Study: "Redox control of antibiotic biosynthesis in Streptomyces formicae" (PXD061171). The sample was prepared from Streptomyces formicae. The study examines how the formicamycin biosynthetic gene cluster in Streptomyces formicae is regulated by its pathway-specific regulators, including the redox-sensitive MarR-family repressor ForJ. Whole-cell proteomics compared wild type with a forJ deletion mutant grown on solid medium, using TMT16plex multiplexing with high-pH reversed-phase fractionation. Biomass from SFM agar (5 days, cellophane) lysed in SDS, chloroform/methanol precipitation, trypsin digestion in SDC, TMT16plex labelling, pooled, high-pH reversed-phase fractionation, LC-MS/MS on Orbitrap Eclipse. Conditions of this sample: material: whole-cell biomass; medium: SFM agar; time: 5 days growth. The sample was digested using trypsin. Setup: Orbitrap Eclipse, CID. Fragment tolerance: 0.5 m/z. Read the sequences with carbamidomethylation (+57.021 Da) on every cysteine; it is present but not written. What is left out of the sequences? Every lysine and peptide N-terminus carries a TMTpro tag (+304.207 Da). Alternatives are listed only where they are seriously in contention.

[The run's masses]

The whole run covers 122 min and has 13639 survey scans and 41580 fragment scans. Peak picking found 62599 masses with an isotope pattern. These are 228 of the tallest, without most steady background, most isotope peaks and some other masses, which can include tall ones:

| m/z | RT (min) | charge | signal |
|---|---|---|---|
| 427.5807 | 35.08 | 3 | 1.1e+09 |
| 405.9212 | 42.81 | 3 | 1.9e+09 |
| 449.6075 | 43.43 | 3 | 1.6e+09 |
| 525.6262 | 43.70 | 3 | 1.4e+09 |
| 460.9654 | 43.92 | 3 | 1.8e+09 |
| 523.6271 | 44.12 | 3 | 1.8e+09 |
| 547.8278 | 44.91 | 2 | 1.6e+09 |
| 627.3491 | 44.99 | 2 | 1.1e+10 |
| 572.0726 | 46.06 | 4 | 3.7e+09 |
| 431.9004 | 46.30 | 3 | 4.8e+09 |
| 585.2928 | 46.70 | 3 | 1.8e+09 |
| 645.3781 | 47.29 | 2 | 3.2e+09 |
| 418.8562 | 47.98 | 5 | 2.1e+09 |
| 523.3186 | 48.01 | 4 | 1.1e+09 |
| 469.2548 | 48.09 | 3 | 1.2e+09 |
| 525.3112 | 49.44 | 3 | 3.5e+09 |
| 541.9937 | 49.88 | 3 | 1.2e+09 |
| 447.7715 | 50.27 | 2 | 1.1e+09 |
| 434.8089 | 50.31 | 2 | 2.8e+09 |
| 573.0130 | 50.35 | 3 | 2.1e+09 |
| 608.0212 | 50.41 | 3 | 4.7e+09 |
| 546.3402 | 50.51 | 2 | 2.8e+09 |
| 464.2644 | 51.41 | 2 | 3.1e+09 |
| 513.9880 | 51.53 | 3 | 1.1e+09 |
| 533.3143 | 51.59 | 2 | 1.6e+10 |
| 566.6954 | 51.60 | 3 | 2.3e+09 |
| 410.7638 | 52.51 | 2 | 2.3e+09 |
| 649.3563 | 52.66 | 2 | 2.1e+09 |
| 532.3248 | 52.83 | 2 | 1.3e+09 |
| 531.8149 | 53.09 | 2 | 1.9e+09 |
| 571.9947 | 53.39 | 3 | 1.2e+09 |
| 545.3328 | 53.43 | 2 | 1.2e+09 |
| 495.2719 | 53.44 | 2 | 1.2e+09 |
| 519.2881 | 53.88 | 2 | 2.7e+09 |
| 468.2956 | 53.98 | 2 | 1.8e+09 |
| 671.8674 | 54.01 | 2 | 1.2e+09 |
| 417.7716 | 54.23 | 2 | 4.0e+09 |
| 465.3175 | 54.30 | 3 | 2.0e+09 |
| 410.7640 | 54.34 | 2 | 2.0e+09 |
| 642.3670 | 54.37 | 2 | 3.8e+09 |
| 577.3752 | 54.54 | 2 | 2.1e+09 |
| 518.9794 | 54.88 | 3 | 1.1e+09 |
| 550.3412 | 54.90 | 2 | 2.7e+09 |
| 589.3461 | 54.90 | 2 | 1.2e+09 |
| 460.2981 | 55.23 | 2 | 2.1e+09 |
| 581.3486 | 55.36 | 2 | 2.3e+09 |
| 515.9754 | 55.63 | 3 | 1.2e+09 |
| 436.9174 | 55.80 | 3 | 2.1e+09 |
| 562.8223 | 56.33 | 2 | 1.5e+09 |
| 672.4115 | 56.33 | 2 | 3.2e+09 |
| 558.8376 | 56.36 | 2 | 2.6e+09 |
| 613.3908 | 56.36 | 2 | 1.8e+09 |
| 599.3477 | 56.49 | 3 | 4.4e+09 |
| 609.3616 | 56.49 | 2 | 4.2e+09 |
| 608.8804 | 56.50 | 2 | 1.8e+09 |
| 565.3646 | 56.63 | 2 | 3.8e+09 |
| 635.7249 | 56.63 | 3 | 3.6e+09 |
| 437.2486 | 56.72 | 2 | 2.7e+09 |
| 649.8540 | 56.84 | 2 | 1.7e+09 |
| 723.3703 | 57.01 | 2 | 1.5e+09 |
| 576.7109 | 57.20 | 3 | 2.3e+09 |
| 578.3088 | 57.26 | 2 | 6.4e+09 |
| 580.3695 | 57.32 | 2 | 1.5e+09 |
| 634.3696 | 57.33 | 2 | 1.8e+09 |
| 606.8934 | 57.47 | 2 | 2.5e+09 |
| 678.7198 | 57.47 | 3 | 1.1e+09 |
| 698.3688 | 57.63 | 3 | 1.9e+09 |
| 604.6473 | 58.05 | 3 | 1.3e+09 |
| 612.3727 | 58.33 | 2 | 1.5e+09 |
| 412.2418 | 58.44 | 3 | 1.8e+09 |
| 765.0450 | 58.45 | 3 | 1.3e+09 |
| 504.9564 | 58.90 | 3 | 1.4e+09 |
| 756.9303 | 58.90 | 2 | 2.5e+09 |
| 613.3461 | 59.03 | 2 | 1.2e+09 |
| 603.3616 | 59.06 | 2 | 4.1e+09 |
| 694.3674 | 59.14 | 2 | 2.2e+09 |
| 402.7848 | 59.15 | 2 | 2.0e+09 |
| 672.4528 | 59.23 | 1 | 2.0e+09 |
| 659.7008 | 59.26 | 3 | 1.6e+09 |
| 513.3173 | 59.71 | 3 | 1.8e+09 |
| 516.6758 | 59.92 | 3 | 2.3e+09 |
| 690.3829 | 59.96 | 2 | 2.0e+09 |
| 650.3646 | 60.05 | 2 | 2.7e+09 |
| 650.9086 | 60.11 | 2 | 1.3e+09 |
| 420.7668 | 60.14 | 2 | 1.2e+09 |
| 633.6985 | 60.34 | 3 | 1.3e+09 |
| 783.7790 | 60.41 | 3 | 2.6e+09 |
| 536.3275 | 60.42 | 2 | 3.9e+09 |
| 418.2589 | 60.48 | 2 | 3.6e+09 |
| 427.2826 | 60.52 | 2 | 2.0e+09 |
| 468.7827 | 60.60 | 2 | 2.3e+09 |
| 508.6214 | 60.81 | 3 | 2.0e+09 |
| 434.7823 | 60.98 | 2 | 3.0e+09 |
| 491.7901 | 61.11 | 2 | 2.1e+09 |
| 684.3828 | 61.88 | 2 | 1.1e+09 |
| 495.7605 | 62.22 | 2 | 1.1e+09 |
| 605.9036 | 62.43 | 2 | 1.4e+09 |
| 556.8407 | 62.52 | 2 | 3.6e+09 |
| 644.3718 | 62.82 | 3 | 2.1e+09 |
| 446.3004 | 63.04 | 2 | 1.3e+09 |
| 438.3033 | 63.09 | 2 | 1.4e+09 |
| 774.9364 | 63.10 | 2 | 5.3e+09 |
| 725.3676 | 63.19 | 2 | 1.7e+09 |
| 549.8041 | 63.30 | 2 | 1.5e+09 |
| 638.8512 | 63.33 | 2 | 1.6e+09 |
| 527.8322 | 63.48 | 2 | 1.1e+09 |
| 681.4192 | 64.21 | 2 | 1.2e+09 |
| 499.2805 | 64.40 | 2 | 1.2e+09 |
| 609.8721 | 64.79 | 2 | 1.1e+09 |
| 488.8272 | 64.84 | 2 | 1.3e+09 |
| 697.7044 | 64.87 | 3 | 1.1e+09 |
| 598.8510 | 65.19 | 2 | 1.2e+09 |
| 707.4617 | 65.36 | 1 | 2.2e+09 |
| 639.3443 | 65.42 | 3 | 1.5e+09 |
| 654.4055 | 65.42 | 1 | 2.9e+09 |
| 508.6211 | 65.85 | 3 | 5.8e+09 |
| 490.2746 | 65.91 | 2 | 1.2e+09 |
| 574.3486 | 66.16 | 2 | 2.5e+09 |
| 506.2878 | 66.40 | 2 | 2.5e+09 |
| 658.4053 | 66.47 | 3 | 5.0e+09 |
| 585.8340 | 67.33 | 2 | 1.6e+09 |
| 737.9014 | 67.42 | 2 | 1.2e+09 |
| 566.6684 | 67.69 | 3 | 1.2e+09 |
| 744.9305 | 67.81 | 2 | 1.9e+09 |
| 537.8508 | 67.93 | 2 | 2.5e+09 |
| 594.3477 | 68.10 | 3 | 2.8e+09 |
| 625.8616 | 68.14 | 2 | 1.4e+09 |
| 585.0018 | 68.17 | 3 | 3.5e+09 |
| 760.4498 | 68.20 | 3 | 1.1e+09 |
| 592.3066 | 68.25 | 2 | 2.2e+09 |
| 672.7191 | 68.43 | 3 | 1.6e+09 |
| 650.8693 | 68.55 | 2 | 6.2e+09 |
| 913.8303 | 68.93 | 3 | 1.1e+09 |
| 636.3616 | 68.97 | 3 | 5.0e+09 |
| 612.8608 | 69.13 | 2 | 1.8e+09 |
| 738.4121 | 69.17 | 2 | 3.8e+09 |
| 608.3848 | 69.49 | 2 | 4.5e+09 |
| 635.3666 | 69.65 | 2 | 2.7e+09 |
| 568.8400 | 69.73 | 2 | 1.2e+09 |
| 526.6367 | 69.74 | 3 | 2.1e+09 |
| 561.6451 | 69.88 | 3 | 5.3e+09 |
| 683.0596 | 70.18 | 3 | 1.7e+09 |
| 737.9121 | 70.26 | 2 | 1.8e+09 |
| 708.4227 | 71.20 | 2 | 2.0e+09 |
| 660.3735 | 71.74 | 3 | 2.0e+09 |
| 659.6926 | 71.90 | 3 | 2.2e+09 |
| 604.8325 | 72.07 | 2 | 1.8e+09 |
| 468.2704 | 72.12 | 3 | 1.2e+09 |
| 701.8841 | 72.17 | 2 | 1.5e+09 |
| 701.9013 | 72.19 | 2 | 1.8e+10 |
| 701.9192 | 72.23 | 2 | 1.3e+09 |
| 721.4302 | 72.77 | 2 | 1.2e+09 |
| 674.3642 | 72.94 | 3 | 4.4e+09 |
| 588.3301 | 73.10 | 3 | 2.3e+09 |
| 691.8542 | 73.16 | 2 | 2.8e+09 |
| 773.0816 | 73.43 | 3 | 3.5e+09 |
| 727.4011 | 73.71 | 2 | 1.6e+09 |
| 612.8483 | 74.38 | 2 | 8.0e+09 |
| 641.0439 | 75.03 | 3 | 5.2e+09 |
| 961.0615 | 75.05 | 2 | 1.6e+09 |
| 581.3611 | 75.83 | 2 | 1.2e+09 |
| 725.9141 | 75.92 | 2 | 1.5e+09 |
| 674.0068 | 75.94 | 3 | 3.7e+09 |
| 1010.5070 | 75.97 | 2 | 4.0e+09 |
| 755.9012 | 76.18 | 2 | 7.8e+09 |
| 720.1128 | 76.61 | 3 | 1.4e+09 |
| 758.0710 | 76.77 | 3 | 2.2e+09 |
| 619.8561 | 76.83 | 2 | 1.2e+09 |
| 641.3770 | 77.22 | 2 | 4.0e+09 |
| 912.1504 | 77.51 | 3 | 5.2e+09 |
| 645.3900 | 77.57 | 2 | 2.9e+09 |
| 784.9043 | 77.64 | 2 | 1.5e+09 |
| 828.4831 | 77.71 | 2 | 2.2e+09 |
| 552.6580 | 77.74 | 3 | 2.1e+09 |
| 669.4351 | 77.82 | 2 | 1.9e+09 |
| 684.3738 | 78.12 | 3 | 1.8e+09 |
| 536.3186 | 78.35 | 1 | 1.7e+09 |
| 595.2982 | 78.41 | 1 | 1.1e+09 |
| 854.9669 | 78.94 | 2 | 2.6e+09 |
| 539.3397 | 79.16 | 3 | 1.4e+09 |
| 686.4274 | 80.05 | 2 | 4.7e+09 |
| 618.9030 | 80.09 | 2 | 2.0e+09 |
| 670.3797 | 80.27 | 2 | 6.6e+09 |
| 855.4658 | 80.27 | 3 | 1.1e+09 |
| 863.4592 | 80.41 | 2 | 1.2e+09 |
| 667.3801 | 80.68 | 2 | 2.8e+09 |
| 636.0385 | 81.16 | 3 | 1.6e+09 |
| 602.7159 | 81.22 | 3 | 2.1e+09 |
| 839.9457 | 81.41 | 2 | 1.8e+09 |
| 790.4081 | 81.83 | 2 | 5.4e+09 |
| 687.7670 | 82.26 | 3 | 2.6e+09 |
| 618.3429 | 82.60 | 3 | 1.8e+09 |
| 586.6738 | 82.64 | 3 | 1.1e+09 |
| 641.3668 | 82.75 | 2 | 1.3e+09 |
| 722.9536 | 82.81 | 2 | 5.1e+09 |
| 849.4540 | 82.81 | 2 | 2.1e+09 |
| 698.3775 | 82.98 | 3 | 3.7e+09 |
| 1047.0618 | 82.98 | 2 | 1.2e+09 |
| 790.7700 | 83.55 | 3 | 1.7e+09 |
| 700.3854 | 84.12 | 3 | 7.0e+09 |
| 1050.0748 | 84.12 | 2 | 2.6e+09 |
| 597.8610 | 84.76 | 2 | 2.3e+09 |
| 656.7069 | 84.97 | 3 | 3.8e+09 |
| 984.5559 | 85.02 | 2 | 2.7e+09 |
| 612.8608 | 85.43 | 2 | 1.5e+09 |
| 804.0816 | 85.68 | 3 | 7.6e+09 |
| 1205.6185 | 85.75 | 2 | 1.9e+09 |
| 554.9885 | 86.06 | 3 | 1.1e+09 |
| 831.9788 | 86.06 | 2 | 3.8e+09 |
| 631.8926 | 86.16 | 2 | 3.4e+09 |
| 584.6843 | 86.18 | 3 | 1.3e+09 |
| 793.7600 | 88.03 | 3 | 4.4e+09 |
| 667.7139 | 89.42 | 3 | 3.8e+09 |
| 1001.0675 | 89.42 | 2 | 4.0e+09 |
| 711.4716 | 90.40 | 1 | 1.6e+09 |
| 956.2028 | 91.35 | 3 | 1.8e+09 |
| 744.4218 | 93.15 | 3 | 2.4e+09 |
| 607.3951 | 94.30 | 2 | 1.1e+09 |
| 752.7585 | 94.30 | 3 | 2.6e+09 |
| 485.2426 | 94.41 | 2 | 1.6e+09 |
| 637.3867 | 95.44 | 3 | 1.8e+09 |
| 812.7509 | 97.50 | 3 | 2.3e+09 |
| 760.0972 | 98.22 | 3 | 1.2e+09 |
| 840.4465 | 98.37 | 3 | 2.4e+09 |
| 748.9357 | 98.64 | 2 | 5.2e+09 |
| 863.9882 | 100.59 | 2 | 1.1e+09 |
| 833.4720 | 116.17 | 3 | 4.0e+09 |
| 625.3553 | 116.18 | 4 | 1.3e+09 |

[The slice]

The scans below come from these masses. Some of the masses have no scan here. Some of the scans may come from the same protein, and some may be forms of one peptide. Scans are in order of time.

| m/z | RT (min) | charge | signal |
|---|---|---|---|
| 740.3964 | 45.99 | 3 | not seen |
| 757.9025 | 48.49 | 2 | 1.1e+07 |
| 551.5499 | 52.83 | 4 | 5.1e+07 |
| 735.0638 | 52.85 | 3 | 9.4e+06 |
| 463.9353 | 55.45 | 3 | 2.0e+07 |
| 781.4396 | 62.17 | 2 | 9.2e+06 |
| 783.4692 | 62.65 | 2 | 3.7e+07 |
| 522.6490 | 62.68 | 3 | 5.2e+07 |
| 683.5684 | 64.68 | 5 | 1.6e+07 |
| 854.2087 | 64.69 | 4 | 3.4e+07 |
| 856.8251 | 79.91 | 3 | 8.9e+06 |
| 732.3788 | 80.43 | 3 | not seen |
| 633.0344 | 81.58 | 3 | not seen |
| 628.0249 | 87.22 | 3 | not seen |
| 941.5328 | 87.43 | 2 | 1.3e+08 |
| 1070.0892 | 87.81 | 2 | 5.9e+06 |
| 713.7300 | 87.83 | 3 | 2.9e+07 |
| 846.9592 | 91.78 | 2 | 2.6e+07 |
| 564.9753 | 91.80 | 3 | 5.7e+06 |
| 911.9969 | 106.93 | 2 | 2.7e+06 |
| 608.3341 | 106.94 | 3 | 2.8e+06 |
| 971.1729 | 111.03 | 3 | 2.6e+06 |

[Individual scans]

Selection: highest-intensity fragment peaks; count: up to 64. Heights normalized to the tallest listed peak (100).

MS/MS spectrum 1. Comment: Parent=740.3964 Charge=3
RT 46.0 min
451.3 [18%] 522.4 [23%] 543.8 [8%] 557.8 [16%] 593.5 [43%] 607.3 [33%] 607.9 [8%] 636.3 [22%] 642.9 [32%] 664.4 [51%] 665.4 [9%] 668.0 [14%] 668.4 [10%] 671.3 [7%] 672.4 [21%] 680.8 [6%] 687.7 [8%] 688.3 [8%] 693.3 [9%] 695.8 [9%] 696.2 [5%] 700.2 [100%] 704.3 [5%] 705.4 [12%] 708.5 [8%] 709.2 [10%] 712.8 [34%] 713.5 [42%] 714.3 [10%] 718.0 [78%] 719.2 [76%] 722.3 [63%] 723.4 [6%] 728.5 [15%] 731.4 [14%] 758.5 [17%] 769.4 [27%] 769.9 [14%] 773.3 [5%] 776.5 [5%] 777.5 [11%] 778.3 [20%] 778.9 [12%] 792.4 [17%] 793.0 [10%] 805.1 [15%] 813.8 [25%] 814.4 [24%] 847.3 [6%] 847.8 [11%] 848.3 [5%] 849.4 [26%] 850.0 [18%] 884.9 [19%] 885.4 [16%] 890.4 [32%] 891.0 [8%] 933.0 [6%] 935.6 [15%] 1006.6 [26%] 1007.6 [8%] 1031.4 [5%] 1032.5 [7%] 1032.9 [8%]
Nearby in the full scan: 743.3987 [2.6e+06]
Peak assignments:
y1	451.3
y2	522.4
b7++	557.8
y3	593.5
b8++	607.3
b3	636.3
b9++	642.9
y4	664.4
y4 iso1	665.4
b10++	671.3
b11-H2O++	712.8
b11++	722.3
b12-H2O++	769.4
b4	773.3
y5	777.5
b12++	778.3
y13++	792.4
b13-H2O++	805.1
b13++	813.8
b14++	849.4
y7	935.6
y8	1006.6
y8 iso1	1007.6
Possible identities: {"ESDHGM[Oxidation]HVAGTIAAAK": "very high, 98%"}
Source protein: Secreted subtilisin-like protease (KY5_1732, A0A291Q4P7)

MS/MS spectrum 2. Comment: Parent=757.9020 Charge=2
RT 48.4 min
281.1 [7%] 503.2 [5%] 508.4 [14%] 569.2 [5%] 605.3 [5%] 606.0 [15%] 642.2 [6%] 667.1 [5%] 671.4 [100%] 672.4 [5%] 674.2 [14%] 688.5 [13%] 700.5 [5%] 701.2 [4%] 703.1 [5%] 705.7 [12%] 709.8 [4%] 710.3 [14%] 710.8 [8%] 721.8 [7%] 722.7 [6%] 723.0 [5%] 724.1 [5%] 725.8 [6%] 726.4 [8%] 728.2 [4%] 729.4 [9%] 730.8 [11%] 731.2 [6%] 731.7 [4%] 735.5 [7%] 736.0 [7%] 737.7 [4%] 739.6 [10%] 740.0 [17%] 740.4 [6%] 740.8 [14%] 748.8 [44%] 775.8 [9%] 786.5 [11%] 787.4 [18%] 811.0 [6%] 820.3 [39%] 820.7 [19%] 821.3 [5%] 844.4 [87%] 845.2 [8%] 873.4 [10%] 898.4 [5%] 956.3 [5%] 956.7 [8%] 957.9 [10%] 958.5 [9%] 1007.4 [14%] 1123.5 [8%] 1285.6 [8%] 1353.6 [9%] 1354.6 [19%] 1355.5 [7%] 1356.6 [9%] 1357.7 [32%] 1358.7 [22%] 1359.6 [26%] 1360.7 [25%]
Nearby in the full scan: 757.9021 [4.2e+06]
Peak assignments:
y2	508.4
b3	642.2
y3	671.4
y3 iso1	672.4
b4	729.4
p-H2O++	748.8
y4	786.5
b5	844.4
b5 iso1	845.2
y5	873.4
b6	1007.4
y7	1123.5
Possible identities: {"SSYSN[Deamidated]YGK": "very high, 98%"}
Source protein: Secreted subtilisin-like protease (KY5_1732, A0A291Q4P7)

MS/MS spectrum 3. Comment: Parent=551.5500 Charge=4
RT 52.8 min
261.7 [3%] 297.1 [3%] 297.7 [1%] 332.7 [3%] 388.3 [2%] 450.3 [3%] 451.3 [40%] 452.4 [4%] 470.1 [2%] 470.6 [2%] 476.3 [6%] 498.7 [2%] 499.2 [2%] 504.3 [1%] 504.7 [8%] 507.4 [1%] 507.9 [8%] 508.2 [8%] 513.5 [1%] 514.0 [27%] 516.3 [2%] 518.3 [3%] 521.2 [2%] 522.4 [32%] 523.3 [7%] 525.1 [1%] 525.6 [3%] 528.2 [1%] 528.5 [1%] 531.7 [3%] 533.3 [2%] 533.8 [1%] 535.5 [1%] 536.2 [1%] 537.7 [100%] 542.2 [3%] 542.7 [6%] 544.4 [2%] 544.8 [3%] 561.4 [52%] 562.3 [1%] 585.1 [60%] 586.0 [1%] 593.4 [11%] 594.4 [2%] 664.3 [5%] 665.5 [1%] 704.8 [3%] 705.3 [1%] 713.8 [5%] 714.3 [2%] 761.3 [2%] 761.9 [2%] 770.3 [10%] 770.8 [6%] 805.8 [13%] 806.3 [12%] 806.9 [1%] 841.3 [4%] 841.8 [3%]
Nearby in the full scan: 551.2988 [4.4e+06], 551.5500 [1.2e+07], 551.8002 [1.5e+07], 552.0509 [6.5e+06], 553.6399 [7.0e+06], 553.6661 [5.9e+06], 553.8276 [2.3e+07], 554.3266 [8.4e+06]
Relative to scan 1, the neutral mass is about 16.00 Da lighter. Recurring here: that scan's y1, y2, y3 and y4. Moved by the same mass, divided by the ion's charge: that scan's b12++ to 770.3, b13++ to 805.8.
Peak assignments:
y1	451.3
y1 iso1	452.4
b12+++	514.0
b2	521.2
y2	522.4
y2 iso1	523.3
b13+++	537.7
b14+++	561.4
b15+++	585.1
y3	593.4
y3 iso1	594.4
y4	664.3
y4 iso1	665.5
b12++	770.3
b13++	805.8
Possible identities: {"ESDHGMHVAGTIAAAK": "very high, 99%"}
Source protein: Secreted subtilisin-like protease (KY5_1732, A0A291Q4P7)

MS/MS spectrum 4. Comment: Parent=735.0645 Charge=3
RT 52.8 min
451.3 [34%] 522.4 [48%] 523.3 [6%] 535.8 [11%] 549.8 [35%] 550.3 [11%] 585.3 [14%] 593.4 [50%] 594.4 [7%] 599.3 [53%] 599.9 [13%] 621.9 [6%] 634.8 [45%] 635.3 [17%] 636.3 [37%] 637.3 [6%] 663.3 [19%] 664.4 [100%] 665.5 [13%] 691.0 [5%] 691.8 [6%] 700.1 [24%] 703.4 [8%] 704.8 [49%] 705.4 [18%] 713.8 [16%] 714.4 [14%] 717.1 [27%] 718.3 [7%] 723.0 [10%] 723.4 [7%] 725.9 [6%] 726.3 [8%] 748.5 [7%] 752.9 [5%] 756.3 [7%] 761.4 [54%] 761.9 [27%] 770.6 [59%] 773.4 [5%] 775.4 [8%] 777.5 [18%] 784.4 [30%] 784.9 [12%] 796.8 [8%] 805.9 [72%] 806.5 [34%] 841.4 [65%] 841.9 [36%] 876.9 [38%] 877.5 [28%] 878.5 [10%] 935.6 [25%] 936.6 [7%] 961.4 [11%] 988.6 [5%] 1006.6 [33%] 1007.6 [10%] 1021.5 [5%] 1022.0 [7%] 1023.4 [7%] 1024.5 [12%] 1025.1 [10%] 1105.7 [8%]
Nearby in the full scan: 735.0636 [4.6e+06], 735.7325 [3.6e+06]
The same neutral mass as scan 3, at another charge and at about the same time. The peaks in common include scan 3's b12++, b13++, y1, y2, y3 and y4.
Peak assignments:
y1	451.3
y2	522.4
y2 iso1	523.3
b7++	549.8
y3	593.4
y3 iso1	594.4
b8++	599.3
y10++	621.9
b9++	634.8
b3	636.3
b3 iso1	637.3
b10++	663.3
y4	664.4
y4 iso1	665.5
b11++	713.8
b12-H2O++	761.4
b12++	770.6
b4	773.4
y13-H2O++	775.4
y5	777.5
y13++	784.4
b13++	805.9
b14++	841.4
b15++	876.9
y6	878.5
y7	935.6
y7 iso1	936.6
b6	961.4
y8-H2O	988.6
y8	1006.6
y8 iso1	1007.6
y9	1105.7
Possible identities: {"ESDHGMHVAGTIAAAK": "very high, 99%"}
Source protein: Secreted subtilisin-like protease (KY5_1732, A0A291Q4P7)

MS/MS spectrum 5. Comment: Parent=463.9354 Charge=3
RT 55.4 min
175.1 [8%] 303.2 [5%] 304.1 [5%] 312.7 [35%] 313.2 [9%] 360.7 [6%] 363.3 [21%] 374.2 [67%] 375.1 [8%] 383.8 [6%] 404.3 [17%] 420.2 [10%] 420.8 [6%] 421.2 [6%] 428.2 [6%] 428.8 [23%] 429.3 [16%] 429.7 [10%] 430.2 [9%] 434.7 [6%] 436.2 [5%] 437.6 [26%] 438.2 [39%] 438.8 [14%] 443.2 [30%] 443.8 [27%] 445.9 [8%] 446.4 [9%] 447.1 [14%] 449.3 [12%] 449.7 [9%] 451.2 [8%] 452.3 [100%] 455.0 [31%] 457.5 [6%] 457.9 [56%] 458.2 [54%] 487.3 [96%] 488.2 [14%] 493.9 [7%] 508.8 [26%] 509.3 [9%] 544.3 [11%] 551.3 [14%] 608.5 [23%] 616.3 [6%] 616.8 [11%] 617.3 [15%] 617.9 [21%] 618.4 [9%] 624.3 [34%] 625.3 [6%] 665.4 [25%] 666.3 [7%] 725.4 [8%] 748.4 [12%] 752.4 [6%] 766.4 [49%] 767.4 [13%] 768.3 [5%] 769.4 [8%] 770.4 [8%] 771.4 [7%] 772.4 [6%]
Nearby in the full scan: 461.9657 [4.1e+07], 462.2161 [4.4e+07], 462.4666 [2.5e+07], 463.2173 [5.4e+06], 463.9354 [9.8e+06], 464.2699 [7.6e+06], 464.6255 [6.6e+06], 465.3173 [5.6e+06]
Peak assignments:
y1	175.1
y2	303.2
y5++	312.7
y6++	363.3
y3	374.2
y3 iso1	375.1
b4++	383.8
b1	404.3
y7++	420.2
b5-H2O++	443.2
b5++	452.3
p-H2O+++	457.9
y4	487.3
y4 iso1	488.2
y8++	493.9
b6++	508.8
b7++	544.3
b2	551.3
b8++	608.5
y5	624.3
y5 iso1	625.3
b3	665.4
b3 iso1	666.3
y6	725.4
b4-H2O	748.4
b4	766.4
b4 iso1	767.4
Possible identities: {"VFNTHLAQR": "very high, 99%"}
Source protein: Secreted protein (KY5_8047c, A0A291QNK8)

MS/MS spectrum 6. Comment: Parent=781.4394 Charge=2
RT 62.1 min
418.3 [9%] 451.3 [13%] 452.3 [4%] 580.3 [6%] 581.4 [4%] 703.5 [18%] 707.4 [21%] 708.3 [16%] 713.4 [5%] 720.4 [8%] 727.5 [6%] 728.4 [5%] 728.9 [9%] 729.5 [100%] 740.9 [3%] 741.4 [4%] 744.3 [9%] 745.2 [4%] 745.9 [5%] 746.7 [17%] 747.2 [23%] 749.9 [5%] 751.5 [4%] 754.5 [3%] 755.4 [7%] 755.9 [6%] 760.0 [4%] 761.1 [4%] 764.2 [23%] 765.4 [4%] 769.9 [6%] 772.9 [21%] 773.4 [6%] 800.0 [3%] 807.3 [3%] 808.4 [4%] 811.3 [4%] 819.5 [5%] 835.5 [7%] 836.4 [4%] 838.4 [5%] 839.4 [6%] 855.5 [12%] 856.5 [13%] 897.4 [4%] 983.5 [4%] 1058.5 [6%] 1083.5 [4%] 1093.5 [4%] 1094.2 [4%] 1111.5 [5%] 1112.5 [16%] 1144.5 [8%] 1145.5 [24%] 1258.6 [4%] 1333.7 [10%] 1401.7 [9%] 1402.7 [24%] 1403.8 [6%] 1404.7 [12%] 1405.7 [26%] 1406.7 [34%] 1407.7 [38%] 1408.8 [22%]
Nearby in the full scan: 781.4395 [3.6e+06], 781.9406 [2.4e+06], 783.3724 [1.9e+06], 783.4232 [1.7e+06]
Peak assignments:
b1	418.3
y1	451.3
y1 iso1	452.3
y2	580.3
b4	707.4
y3	727.5
b5	835.5
b5 iso1	836.4
y4-NH3	838.4
y4	855.5
b7-H2O	1093.5
b7	1111.5
y7	1144.5
Possible identities: {"LSSDQFEK": "moderate, 80%"}
Source protein: Uncharacterized protein (KY5_5137, A0A291QFD8), if the peptide is right

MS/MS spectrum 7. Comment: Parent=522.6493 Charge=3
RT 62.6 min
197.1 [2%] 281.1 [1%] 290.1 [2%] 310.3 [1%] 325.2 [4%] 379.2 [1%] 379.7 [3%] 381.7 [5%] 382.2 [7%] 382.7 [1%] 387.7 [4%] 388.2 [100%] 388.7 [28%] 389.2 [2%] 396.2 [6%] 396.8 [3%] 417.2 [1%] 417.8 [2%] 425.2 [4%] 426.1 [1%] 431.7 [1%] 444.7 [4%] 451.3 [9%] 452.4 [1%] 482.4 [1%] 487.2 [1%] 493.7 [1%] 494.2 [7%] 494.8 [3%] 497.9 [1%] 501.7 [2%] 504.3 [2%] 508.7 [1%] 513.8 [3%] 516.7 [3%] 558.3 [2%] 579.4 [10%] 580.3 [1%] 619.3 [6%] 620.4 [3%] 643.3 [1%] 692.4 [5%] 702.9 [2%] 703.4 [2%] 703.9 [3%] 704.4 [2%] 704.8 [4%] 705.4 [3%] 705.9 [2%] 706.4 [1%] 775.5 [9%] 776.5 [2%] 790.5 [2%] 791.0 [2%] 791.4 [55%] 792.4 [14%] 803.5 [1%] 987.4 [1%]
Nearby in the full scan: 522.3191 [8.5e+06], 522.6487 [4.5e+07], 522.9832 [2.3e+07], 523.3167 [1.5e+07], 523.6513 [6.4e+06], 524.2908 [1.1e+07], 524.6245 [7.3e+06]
Peak assignments:
y4++	388.2
b5++	396.2
b6++	444.7
y1	451.3
y1 iso1	452.4
b7++	494.2
p-H2O+++	516.7
y2	579.4
y2 iso1	580.3
b4	692.4
y4	775.5
y4 iso1	776.5
b5	791.4
b5 iso1	792.4
Possible identities: {"CLGGVPVQK": "very high, 99%"}
Source protein: Secreted subtilisin-like protease (KY5_1732, A0A291Q4P7)

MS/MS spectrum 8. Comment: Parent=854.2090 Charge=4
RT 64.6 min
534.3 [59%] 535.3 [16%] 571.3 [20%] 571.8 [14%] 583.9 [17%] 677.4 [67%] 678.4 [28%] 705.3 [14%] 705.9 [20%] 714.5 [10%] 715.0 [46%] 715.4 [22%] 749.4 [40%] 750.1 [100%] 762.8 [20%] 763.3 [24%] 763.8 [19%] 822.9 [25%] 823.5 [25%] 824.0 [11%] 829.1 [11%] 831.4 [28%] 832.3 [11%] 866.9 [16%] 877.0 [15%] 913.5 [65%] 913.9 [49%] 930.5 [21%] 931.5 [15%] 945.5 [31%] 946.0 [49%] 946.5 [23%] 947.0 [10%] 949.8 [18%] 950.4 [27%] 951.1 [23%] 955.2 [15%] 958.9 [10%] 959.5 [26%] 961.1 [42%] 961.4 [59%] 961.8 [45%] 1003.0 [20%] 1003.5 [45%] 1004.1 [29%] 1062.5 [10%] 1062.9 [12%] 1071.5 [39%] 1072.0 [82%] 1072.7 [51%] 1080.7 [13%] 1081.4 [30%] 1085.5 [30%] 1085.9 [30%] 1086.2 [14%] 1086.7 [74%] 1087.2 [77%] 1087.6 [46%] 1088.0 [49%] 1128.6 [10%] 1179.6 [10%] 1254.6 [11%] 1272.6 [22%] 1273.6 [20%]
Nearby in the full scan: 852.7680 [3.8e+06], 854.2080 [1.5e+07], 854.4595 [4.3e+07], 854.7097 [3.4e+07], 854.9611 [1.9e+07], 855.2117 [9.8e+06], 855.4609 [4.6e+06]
Peak assignments:
b2	534.3
b2 iso1	535.3
y5++	583.9
y3	677.4
y3 iso1	678.4
y14+++	715.0
y8++	749.4
b11++	762.8
y17+++	829.1
b5	831.4
b5 iso1	832.3
b20+++ or b6-NH3	913.5
b6	930.5
b6 iso1	931.5
y12++	946.0
b15++	958.9
y21+++	961.1
y13++	1003.5
y14++	1072.0
y15++	1128.6
b9-H2O	1254.6
b9	1272.6
b9 iso1	1273.6
Possible identities: {"NDPEAVQTIHDGTSFPYAGKPEK": "very high, 99%"}
Source protein: Putative penicillin acylase (KY5_1558c, A0A291Q500)

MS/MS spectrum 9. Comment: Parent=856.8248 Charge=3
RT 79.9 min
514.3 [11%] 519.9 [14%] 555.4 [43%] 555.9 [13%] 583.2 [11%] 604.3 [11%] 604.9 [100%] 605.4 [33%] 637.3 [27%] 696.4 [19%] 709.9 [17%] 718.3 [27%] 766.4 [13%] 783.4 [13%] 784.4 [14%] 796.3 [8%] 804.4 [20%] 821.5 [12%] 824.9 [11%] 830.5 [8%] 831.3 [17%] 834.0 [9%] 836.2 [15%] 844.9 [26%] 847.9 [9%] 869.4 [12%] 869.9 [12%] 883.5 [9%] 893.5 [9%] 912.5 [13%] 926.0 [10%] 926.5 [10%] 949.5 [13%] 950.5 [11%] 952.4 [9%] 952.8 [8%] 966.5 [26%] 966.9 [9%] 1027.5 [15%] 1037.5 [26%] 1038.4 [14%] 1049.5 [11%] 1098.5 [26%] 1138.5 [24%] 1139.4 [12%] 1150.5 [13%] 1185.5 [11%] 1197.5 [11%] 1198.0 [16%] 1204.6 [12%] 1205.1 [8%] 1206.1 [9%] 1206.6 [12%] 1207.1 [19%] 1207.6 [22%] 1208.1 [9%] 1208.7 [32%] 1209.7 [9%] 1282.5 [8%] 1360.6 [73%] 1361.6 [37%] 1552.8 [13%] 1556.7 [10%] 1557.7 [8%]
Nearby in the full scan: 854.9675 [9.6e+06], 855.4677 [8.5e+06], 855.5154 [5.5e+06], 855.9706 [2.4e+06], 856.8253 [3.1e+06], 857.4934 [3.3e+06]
Peak assignments:
b4++	519.9
b5++	555.4
b6++	604.9
b8++	709.9
y7	718.3
y15++	766.4
y16-H2O++	821.5
y16++	830.5
y8	831.3
b10++	834.0
b11++	869.4
b12++	926.5
y10	1049.5
y11	1150.5
b6	1208.7
b6 iso1	1209.7
y13	1360.6
y13 iso1	1361.6
Possible identities: {"KATEAVPITFALGTADAQR": "very high, 99%"}
Source protein: Uncharacterized protein (KY5_5137, A0A291QFD8)

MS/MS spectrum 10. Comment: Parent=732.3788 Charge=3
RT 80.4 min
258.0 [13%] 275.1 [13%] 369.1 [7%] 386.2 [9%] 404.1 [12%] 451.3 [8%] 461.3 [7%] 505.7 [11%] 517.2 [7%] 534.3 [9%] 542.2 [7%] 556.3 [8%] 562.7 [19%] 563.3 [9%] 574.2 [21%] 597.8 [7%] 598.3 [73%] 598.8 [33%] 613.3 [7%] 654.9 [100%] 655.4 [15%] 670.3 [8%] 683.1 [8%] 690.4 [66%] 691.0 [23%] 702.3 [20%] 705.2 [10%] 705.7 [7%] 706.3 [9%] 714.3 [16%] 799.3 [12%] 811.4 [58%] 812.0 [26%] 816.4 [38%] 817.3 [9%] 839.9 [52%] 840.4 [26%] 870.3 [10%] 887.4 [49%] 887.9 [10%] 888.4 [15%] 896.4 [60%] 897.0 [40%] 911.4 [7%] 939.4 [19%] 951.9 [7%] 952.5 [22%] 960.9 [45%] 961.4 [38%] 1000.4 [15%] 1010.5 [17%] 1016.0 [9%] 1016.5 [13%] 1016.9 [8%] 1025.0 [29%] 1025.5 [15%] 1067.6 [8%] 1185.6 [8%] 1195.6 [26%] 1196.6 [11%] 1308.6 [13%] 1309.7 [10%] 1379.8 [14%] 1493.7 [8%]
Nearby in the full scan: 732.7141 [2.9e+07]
Peak assignments:
y2-NH3	258.0
y2	275.1
y3-H2O	386.2
y3	404.1
b7++	505.7
y4	517.2
b8++	534.3
y5-H2O	556.3
b9++	562.7
y5	574.2
b10++	598.3
b11++	654.9
b12++	690.4
y6	702.3
b4	705.2
y7-NH3	799.3
b14++	811.4
y7	816.4
y7 iso1	817.3
b15++	839.9
y8-NH3	870.3
y8	887.4
b16++	896.4
a6	911.4
b6	939.4
b17-H2O++	951.9
b17++	960.9
y9	1000.4
b7	1010.5
b18-H2O++	1016.0
b18++	1025.0
b8	1067.6
y12	1185.6
b10	1195.6
b10 iso1	1196.6
b11	1308.6
b11 iso1	1309.7
b12	1379.8
b13	1493.7
Possible identities: {"GELTSFAGGALANQGLEQQ": "very high, 99%"}
Source protein: Putative penicillin acylase (KY5_1558c, A0A291Q500)

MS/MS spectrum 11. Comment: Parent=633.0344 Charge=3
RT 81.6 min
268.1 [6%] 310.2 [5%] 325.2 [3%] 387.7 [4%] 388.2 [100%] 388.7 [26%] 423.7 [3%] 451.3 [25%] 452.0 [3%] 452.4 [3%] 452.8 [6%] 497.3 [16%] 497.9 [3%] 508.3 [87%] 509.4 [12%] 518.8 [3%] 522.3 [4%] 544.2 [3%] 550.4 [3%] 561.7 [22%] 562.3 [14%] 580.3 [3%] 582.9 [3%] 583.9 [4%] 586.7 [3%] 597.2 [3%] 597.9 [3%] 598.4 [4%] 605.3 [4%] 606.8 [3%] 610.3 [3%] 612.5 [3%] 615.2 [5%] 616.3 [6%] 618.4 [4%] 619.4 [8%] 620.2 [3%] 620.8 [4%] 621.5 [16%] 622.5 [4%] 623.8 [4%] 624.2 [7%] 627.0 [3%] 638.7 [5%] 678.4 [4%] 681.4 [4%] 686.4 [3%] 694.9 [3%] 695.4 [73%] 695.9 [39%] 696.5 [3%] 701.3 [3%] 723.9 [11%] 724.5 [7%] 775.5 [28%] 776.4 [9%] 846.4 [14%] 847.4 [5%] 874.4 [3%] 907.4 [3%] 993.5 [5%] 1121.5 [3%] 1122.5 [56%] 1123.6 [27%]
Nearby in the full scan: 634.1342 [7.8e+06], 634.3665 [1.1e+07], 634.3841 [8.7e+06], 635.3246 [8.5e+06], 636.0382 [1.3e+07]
Peak assignments:
y5++	388.2
y1	451.3
y6++	452.8
b6++	497.3
y2	508.3
y2 iso1	509.4
b7++	561.7
b8++	610.3
a3	618.4
y3	621.5
y3 iso1	622.5
y4	678.4
b10++	695.4
b11++	723.9
y5	775.5
y5 iso1	776.4
b5	846.4
b5 iso1	847.4
b6	993.5
b7	1122.5
b7 iso1	1123.6
Possible identities: {"LVEAEFEPGLGK": "very high, 99%"}
Source protein: Putative penicillin acylase (KY5_1558c, A0A291Q500)

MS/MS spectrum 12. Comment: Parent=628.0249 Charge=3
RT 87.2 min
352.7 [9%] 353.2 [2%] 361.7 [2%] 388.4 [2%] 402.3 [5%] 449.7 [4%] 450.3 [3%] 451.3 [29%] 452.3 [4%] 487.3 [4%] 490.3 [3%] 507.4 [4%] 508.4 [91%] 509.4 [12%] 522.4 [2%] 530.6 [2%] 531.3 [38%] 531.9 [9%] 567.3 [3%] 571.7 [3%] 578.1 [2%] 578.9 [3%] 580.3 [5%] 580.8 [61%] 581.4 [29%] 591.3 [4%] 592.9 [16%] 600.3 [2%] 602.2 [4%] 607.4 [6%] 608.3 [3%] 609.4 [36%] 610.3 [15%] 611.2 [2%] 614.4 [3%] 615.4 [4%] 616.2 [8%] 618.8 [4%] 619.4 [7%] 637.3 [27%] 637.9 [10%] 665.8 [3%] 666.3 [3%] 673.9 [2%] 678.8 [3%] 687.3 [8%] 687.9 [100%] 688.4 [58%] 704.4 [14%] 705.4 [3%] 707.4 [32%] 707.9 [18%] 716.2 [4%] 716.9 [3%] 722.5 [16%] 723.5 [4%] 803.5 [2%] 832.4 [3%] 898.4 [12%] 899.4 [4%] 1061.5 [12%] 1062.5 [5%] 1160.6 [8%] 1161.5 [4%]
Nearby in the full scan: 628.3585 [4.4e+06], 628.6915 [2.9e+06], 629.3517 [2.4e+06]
Peak assignments:
y4++	361.7
b5++	449.7
y1	451.3
y1 iso1	452.3
y2-H2O	490.3
y2	508.4
y2 iso1	509.4
b6++	531.3
b7++	580.8
y3	609.4
y3 iso1	610.3
b2	615.4
b8++	637.3
b9++	687.9
y4-H2O	704.4
y4-H2O iso1	705.4
y10++	707.9
y4	722.5
y4 iso1	723.5
b5	898.4
b5 iso1	899.4
b6	1061.5
b6 iso1	1062.5
b7	1160.6
b7 iso1	1161.5
Possible identities: {"YFPGEYVLTGK": "very high, 99%"}
Source protein: Putative penicillin acylase (KY5_1558c, A0A291Q500)

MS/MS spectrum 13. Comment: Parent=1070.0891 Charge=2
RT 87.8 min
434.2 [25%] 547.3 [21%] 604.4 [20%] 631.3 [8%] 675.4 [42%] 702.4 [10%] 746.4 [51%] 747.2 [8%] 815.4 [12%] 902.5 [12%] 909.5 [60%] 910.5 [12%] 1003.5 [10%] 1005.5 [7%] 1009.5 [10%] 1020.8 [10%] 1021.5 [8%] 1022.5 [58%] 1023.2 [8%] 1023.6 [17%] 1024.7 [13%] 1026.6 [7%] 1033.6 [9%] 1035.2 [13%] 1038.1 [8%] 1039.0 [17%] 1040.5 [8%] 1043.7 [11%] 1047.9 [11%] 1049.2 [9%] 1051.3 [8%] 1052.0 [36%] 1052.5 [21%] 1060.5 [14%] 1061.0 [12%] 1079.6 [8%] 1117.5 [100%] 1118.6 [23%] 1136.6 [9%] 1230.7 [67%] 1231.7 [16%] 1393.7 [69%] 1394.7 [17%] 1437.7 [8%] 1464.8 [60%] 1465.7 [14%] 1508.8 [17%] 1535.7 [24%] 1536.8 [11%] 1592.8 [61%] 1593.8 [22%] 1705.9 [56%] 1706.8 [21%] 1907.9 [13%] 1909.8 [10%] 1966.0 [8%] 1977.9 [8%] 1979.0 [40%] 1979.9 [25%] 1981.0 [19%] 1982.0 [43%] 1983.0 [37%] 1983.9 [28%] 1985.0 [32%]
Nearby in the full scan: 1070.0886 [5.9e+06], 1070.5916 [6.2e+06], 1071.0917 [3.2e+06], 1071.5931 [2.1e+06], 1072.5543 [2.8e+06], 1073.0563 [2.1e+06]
Peak assignments:
b1	434.2
b2	547.3
b3	604.4
y7	631.3
b4	675.4
y8	702.4
b5	746.4
y9	815.4
y10	902.5
b6	909.5
b6 iso1	910.5
y11	1003.5
b7-NH3	1005.5
b7	1022.5
y12	1060.5
p-H2O++	1061.0
b8	1079.6
y13	1117.5
b9	1136.6
y14	1230.7
y14 iso1	1231.7
y15	1393.7
y15 iso1	1394.7
b12	1437.7
y16	1464.8
y16 iso1	1465.7
b13	1508.8
y17	1535.7
y17 iso1	1536.8
y18	1592.8
y18 iso1	1593.8
y19	1705.9
y19 iso1	1706.8
b18	1907.9
Possible identities: {"ELGAAYLGGTSLASLAGAGR": "very high, 99%"}
Source protein: Enhanced intracellular survival protein (KY5_2754, A0A291Q828)

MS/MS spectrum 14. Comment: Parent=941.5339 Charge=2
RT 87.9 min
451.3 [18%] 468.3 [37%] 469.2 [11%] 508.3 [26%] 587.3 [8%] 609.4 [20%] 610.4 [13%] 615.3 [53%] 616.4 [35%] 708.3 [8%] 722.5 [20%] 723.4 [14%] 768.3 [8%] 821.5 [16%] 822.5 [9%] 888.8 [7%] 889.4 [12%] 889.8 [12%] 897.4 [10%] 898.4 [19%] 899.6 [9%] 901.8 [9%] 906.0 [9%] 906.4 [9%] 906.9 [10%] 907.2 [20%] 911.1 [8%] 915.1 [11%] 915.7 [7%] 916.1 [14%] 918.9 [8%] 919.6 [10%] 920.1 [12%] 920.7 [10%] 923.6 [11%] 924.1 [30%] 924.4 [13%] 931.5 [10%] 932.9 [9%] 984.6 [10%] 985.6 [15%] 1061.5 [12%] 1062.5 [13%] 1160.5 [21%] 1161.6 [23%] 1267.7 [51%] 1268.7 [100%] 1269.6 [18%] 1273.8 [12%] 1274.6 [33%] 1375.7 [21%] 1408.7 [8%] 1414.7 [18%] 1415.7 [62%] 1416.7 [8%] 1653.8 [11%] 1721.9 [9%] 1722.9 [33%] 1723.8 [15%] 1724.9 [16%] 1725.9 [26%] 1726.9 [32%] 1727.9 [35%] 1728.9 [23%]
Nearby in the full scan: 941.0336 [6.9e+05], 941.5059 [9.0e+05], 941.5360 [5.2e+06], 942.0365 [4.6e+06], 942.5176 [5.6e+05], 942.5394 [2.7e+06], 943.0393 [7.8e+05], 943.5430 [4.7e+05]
The same neutral mass as scan 12, in a different charge state. The peaks in common include scan 12's b5, b6, b7, y1, y2, y3, y4 and y10++.
Peak assignments:
y1	451.3
b1	468.3
b1 iso1	469.2
y2	508.3
a2	587.3
y3	609.4
b2	615.3
y10++	708.3
y4	722.5
y5	821.5
y5 iso1	822.5
b5	898.4
b5 iso1	899.6
y6	984.6
b6	1061.5
b7	1160.5
y9	1267.7
b8	1273.8
y10	1414.7
Possible identities: {"YFPGEYVLTGK": "very high, 99%"}
Source protein: Putative penicillin acylase (KY5_1558c, A0A291Q500)

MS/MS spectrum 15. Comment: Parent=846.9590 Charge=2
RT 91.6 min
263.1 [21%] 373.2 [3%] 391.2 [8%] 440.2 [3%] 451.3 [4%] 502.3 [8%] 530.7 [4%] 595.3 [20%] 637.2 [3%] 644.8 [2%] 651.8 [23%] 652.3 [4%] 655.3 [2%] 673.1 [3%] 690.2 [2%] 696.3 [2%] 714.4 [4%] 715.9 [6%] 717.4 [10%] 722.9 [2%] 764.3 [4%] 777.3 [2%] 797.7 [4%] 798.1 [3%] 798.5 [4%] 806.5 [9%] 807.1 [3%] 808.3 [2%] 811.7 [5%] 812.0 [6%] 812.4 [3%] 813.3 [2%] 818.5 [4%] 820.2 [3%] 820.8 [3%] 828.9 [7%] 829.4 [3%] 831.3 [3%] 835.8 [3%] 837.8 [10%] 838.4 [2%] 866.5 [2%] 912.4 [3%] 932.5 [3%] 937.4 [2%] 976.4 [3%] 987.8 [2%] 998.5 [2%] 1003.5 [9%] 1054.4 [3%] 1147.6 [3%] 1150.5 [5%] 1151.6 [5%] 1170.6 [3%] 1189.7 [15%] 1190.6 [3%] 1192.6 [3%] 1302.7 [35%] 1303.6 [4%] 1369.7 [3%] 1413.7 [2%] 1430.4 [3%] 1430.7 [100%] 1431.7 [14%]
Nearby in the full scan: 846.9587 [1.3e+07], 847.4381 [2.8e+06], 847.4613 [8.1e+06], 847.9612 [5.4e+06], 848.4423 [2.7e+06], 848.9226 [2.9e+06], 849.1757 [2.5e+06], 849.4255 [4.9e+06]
Peak assignments:
y2	263.1
y3-H2O	373.2
y3	391.2
y6	690.2
b4	717.4
b5	818.5
p-H2O++	837.8
b6	932.5
y9	976.4
b7	1003.5
b9	1189.7
b9 iso1	1190.6
b10	1302.7
b10 iso1	1303.6
b11-NH3	1413.7
b11	1430.7
b11 iso1	1431.7
Possible identities: {"IDAITNAGEIQPF": "very high, 99%"}
Source protein: Putative penicillin acylase (KY5_1558c, A0A291Q500)

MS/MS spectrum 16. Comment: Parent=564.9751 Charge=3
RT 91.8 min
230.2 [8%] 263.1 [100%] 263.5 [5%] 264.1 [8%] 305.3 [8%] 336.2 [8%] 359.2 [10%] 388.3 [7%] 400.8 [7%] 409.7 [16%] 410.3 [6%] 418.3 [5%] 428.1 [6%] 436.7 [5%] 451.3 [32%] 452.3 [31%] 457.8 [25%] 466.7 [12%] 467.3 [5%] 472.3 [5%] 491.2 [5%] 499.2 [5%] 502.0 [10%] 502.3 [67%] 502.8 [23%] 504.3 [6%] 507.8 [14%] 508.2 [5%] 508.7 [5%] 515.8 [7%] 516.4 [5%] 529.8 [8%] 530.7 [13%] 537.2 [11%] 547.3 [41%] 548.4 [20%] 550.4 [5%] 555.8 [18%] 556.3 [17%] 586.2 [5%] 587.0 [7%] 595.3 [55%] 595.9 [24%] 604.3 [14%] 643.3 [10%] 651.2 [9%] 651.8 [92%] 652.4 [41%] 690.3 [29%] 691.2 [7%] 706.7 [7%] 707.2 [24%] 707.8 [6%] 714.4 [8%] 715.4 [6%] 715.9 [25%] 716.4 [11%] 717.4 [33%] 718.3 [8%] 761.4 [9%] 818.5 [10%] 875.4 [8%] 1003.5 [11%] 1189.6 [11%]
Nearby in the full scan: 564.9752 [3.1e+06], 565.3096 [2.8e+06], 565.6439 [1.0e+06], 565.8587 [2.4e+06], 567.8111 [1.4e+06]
The same neutral mass as scan 15, at another charge and at about the same time. The peaks in common include that scan's b4, b5, b7, b9, y2 and y6.
Peak assignments:
y2	263.1
b4++	359.2
b5++	409.7
b1	418.3
b6-H2O++	457.8
b6++	466.7
b7++	502.3
y4	504.3
b8++	530.7
b9++	595.3
b3	604.3
b10++	651.8
y6	690.3
y6 iso1	691.2
b11++	715.9
b4	717.4
b4 iso1	718.3
y7	761.4
b5	818.5
y8	875.4
b7	1003.5
b9	1189.6
Possible identities: {"IDAITNAGEIQPF": "very high, 99%"}
Source protein: Putative penicillin acylase (KY5_1558c, A0A291Q500)

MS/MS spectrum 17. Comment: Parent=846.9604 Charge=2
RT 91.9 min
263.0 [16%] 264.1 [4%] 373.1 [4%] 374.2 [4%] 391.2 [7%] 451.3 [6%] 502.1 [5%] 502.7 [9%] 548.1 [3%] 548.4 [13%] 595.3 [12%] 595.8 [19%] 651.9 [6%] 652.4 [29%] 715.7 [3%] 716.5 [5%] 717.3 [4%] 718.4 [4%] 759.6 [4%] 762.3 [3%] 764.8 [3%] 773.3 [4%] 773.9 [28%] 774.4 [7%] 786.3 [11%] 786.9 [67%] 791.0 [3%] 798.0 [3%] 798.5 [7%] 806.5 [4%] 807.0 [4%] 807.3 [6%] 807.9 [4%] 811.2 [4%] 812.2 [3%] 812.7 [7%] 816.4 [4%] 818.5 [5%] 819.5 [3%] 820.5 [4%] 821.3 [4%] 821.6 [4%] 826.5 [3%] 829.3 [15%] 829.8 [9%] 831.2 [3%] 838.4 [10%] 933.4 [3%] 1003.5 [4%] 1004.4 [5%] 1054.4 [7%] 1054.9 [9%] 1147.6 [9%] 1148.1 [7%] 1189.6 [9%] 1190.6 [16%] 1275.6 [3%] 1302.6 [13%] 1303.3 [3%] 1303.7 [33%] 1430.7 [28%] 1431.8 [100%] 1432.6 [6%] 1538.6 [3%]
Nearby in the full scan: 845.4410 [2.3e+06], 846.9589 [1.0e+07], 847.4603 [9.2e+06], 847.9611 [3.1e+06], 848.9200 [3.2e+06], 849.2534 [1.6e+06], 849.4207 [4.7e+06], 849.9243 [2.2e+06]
The same neutral mass as scan 16, at another charge and at about the same time. Recurring here: scan 16's b5, b7, b9 and y2.
Peak assignments:
y2	263.0
y3-H2O	373.1
y3	391.2
b5	818.5
b5 iso1	819.5
b7	1003.5
b9	1189.6
y12	1275.6
b10	1302.6
b11	1430.7
Possible identities: {"IDAITNAGEIQPF": "high, 90%"}
Source protein: Putative penicillin acylase (KY5_1558c, A0A291Q500)

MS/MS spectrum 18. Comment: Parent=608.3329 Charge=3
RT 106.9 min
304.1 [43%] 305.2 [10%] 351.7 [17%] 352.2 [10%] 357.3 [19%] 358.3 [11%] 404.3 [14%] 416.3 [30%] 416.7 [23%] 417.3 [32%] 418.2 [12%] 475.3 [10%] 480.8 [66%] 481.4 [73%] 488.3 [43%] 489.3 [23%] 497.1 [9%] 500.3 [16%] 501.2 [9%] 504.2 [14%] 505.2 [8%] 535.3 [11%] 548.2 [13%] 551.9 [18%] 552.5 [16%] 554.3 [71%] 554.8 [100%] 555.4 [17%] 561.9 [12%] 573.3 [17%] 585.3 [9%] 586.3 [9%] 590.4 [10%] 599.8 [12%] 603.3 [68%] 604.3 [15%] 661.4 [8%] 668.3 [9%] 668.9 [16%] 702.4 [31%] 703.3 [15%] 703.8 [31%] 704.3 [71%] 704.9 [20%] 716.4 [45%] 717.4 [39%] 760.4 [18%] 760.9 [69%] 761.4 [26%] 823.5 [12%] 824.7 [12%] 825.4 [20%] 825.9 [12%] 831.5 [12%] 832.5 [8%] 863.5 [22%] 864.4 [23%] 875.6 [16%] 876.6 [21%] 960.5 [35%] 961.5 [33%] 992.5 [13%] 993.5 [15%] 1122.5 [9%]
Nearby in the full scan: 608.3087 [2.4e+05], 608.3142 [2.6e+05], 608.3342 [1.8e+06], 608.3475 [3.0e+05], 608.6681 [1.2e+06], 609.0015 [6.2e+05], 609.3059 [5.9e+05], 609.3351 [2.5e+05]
Peak assignments:
y2	304.1
b1	404.3
y3	417.3
y3 iso1	418.2
b2	475.3
b6++	480.8
y4	488.3
y8++	497.1
b7++	554.8
y5-H2O	585.3
b3-NH3 or y5-NH3	586.3
y5 or b3	603.3
b9++	668.9
b4	702.4
b4 iso1	703.3
b10++	704.3
y6	716.4
b11++	760.9
b12++	825.4
b5	831.5
y7	863.5
b6	960.5
y8	992.5
Possible identities: {"VAQVEEFLDALER": "very high, 99%"}
Source protein: Putative two-component system response regulator (KY5_2979, A0A291Q930)

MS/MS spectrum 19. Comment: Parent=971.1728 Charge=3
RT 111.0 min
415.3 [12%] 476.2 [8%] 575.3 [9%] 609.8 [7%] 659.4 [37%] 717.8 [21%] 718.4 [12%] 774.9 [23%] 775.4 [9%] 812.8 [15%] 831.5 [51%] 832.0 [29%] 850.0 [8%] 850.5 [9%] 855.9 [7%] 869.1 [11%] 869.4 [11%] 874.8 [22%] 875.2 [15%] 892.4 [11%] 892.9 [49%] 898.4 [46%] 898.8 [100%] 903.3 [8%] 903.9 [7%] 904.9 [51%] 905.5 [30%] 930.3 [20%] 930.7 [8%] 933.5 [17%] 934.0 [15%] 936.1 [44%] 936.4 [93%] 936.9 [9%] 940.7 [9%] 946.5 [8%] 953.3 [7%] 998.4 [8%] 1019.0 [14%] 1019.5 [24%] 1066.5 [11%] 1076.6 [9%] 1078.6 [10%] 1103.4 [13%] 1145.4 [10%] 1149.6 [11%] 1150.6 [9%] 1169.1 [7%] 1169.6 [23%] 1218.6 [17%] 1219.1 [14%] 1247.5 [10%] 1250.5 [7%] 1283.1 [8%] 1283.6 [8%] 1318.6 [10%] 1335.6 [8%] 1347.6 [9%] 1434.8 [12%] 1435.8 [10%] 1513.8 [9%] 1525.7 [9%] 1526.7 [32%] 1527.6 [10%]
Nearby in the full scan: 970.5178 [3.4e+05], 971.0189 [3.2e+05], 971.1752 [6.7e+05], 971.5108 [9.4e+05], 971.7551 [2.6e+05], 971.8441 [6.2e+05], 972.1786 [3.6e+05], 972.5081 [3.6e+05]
Peak assignments:
y5	476.2
y6	575.3
b14++	831.5
y10	875.2
b15++	904.9
b16++	933.5
b18++	1019.5
b20++	1076.6
b7	1078.6
y13	1103.4
b8	1149.6
b8 iso1	1150.6
b22++	1169.6
b23++	1219.1
y14	1250.5
b24++	1283.6
b10	1335.6
b26++	1347.6
b11	1434.8
b11 iso1	1435.8
Possible identities: {"ITDM[Oxidation]IALASVVGGLFGNGGGGEVEGALS": "high, 90%"}
Source protein: Putative penicillin acylase (KY5_1558c, A0A291Q500)

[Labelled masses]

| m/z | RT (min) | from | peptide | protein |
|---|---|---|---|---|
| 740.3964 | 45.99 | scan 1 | ESDHGM[Oxidation]HVAGTIAAAK | Secreted subtilisin-like protease (A0A291Q4P7) |
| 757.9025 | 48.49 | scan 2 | SSYSN[Deamidated]YGK | Secreted subtilisin-like protease (A0A291Q4P7) |
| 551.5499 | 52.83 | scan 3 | ESDHGMHVAGTIAAAK | Secreted subtilisin-like protease (A0A291Q4P7) |
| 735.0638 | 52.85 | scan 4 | ESDHGMHVAGTIAAAK | Secreted subtilisin-like protease (A0A291Q4P7) |
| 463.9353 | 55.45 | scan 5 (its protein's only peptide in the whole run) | VFNTHLAQR | Secreted protein (A0A291QNK8) (rests on one peptide) |
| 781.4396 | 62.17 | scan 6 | LSSDQFEK (uncertain) | Uncharacterized protein (A0A291QFD8), if the peptide is right |
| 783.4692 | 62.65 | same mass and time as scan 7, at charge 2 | CLGGVPVQK | Secreted subtilisin-like protease (A0A291Q4P7) |
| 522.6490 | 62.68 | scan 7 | CLGGVPVQK | Secreted subtilisin-like protease (A0A291Q4P7) |
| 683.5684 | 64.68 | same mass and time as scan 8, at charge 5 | NDPEAVQTIHDGTSFPYAGKPEK | Putative penicillin acylase (A0A291Q500) |
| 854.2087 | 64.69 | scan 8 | NDPEAVQTIHDGTSFPYAGKPEK | Putative penicillin acylase (A0A291Q500) |
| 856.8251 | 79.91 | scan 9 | KATEAVPITFALGTADAQR | Uncharacterized protein (A0A291QFD8) |
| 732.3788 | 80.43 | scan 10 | GELTSFAGGALANQGLEQQ | Putative penicillin acylase (A0A291Q500) |
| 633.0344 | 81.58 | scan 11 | LVEAEFEPGLGK | Putative penicillin acylase (A0A291Q500) |
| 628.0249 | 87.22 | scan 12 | YFPGEYVLTGK | Putative penicillin acylase (A0A291Q500) |
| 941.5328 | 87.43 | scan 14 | YFPGEYVLTGK | Putative penicillin acylase (A0A291Q500) |
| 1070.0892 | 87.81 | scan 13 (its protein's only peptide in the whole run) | ELGAAYLGGTSLASLAGAGR | Enhanced intracellular survival protein (A0A291Q828) (rests on one peptide) |
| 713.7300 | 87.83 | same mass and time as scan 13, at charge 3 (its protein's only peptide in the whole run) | ELGAAYLGGTSLASLAGAGR | Enhanced intracellular survival protein (A0A291Q828) (rests on one peptide) |
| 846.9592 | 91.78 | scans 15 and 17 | IDAITNAGEIQPF | Putative penicillin acylase (A0A291Q500) |
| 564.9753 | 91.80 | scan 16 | IDAITNAGEIQPF | Putative penicillin acylase (A0A291Q500) |
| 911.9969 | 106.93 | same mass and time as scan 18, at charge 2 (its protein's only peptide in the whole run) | VAQVEEFLDALER | Putative two-component system response regulator (A0A291Q930) (rests on one peptide) |
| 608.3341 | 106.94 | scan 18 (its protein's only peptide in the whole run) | VAQVEEFLDALER | Putative two-component system response regulator (A0A291Q930) (rests on one peptide) |
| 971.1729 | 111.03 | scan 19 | ITDM[Oxidation]IALASVVGGLFGNGGGGEVEGALS | Putative penicillin acylase (A0A291Q500) |

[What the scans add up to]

- Scans 1, 2, 3, 4 and 7: 3 peptides of Secreted subtilisin-like protease (KY5_1732, A0A291Q4P7). These scans cover residues 213-221, 231-246 and 393-400 of its 520 residues.
- Scans 8, 10, 11, 12, 14, 15, 16, 17 and 19: 6 peptides of Putative penicillin acylase (KY5_1558c, A0A291Q500). These scans cover residues 178-196, 249-272, 274-301, 325-347 and 798-809 of its 945 residues.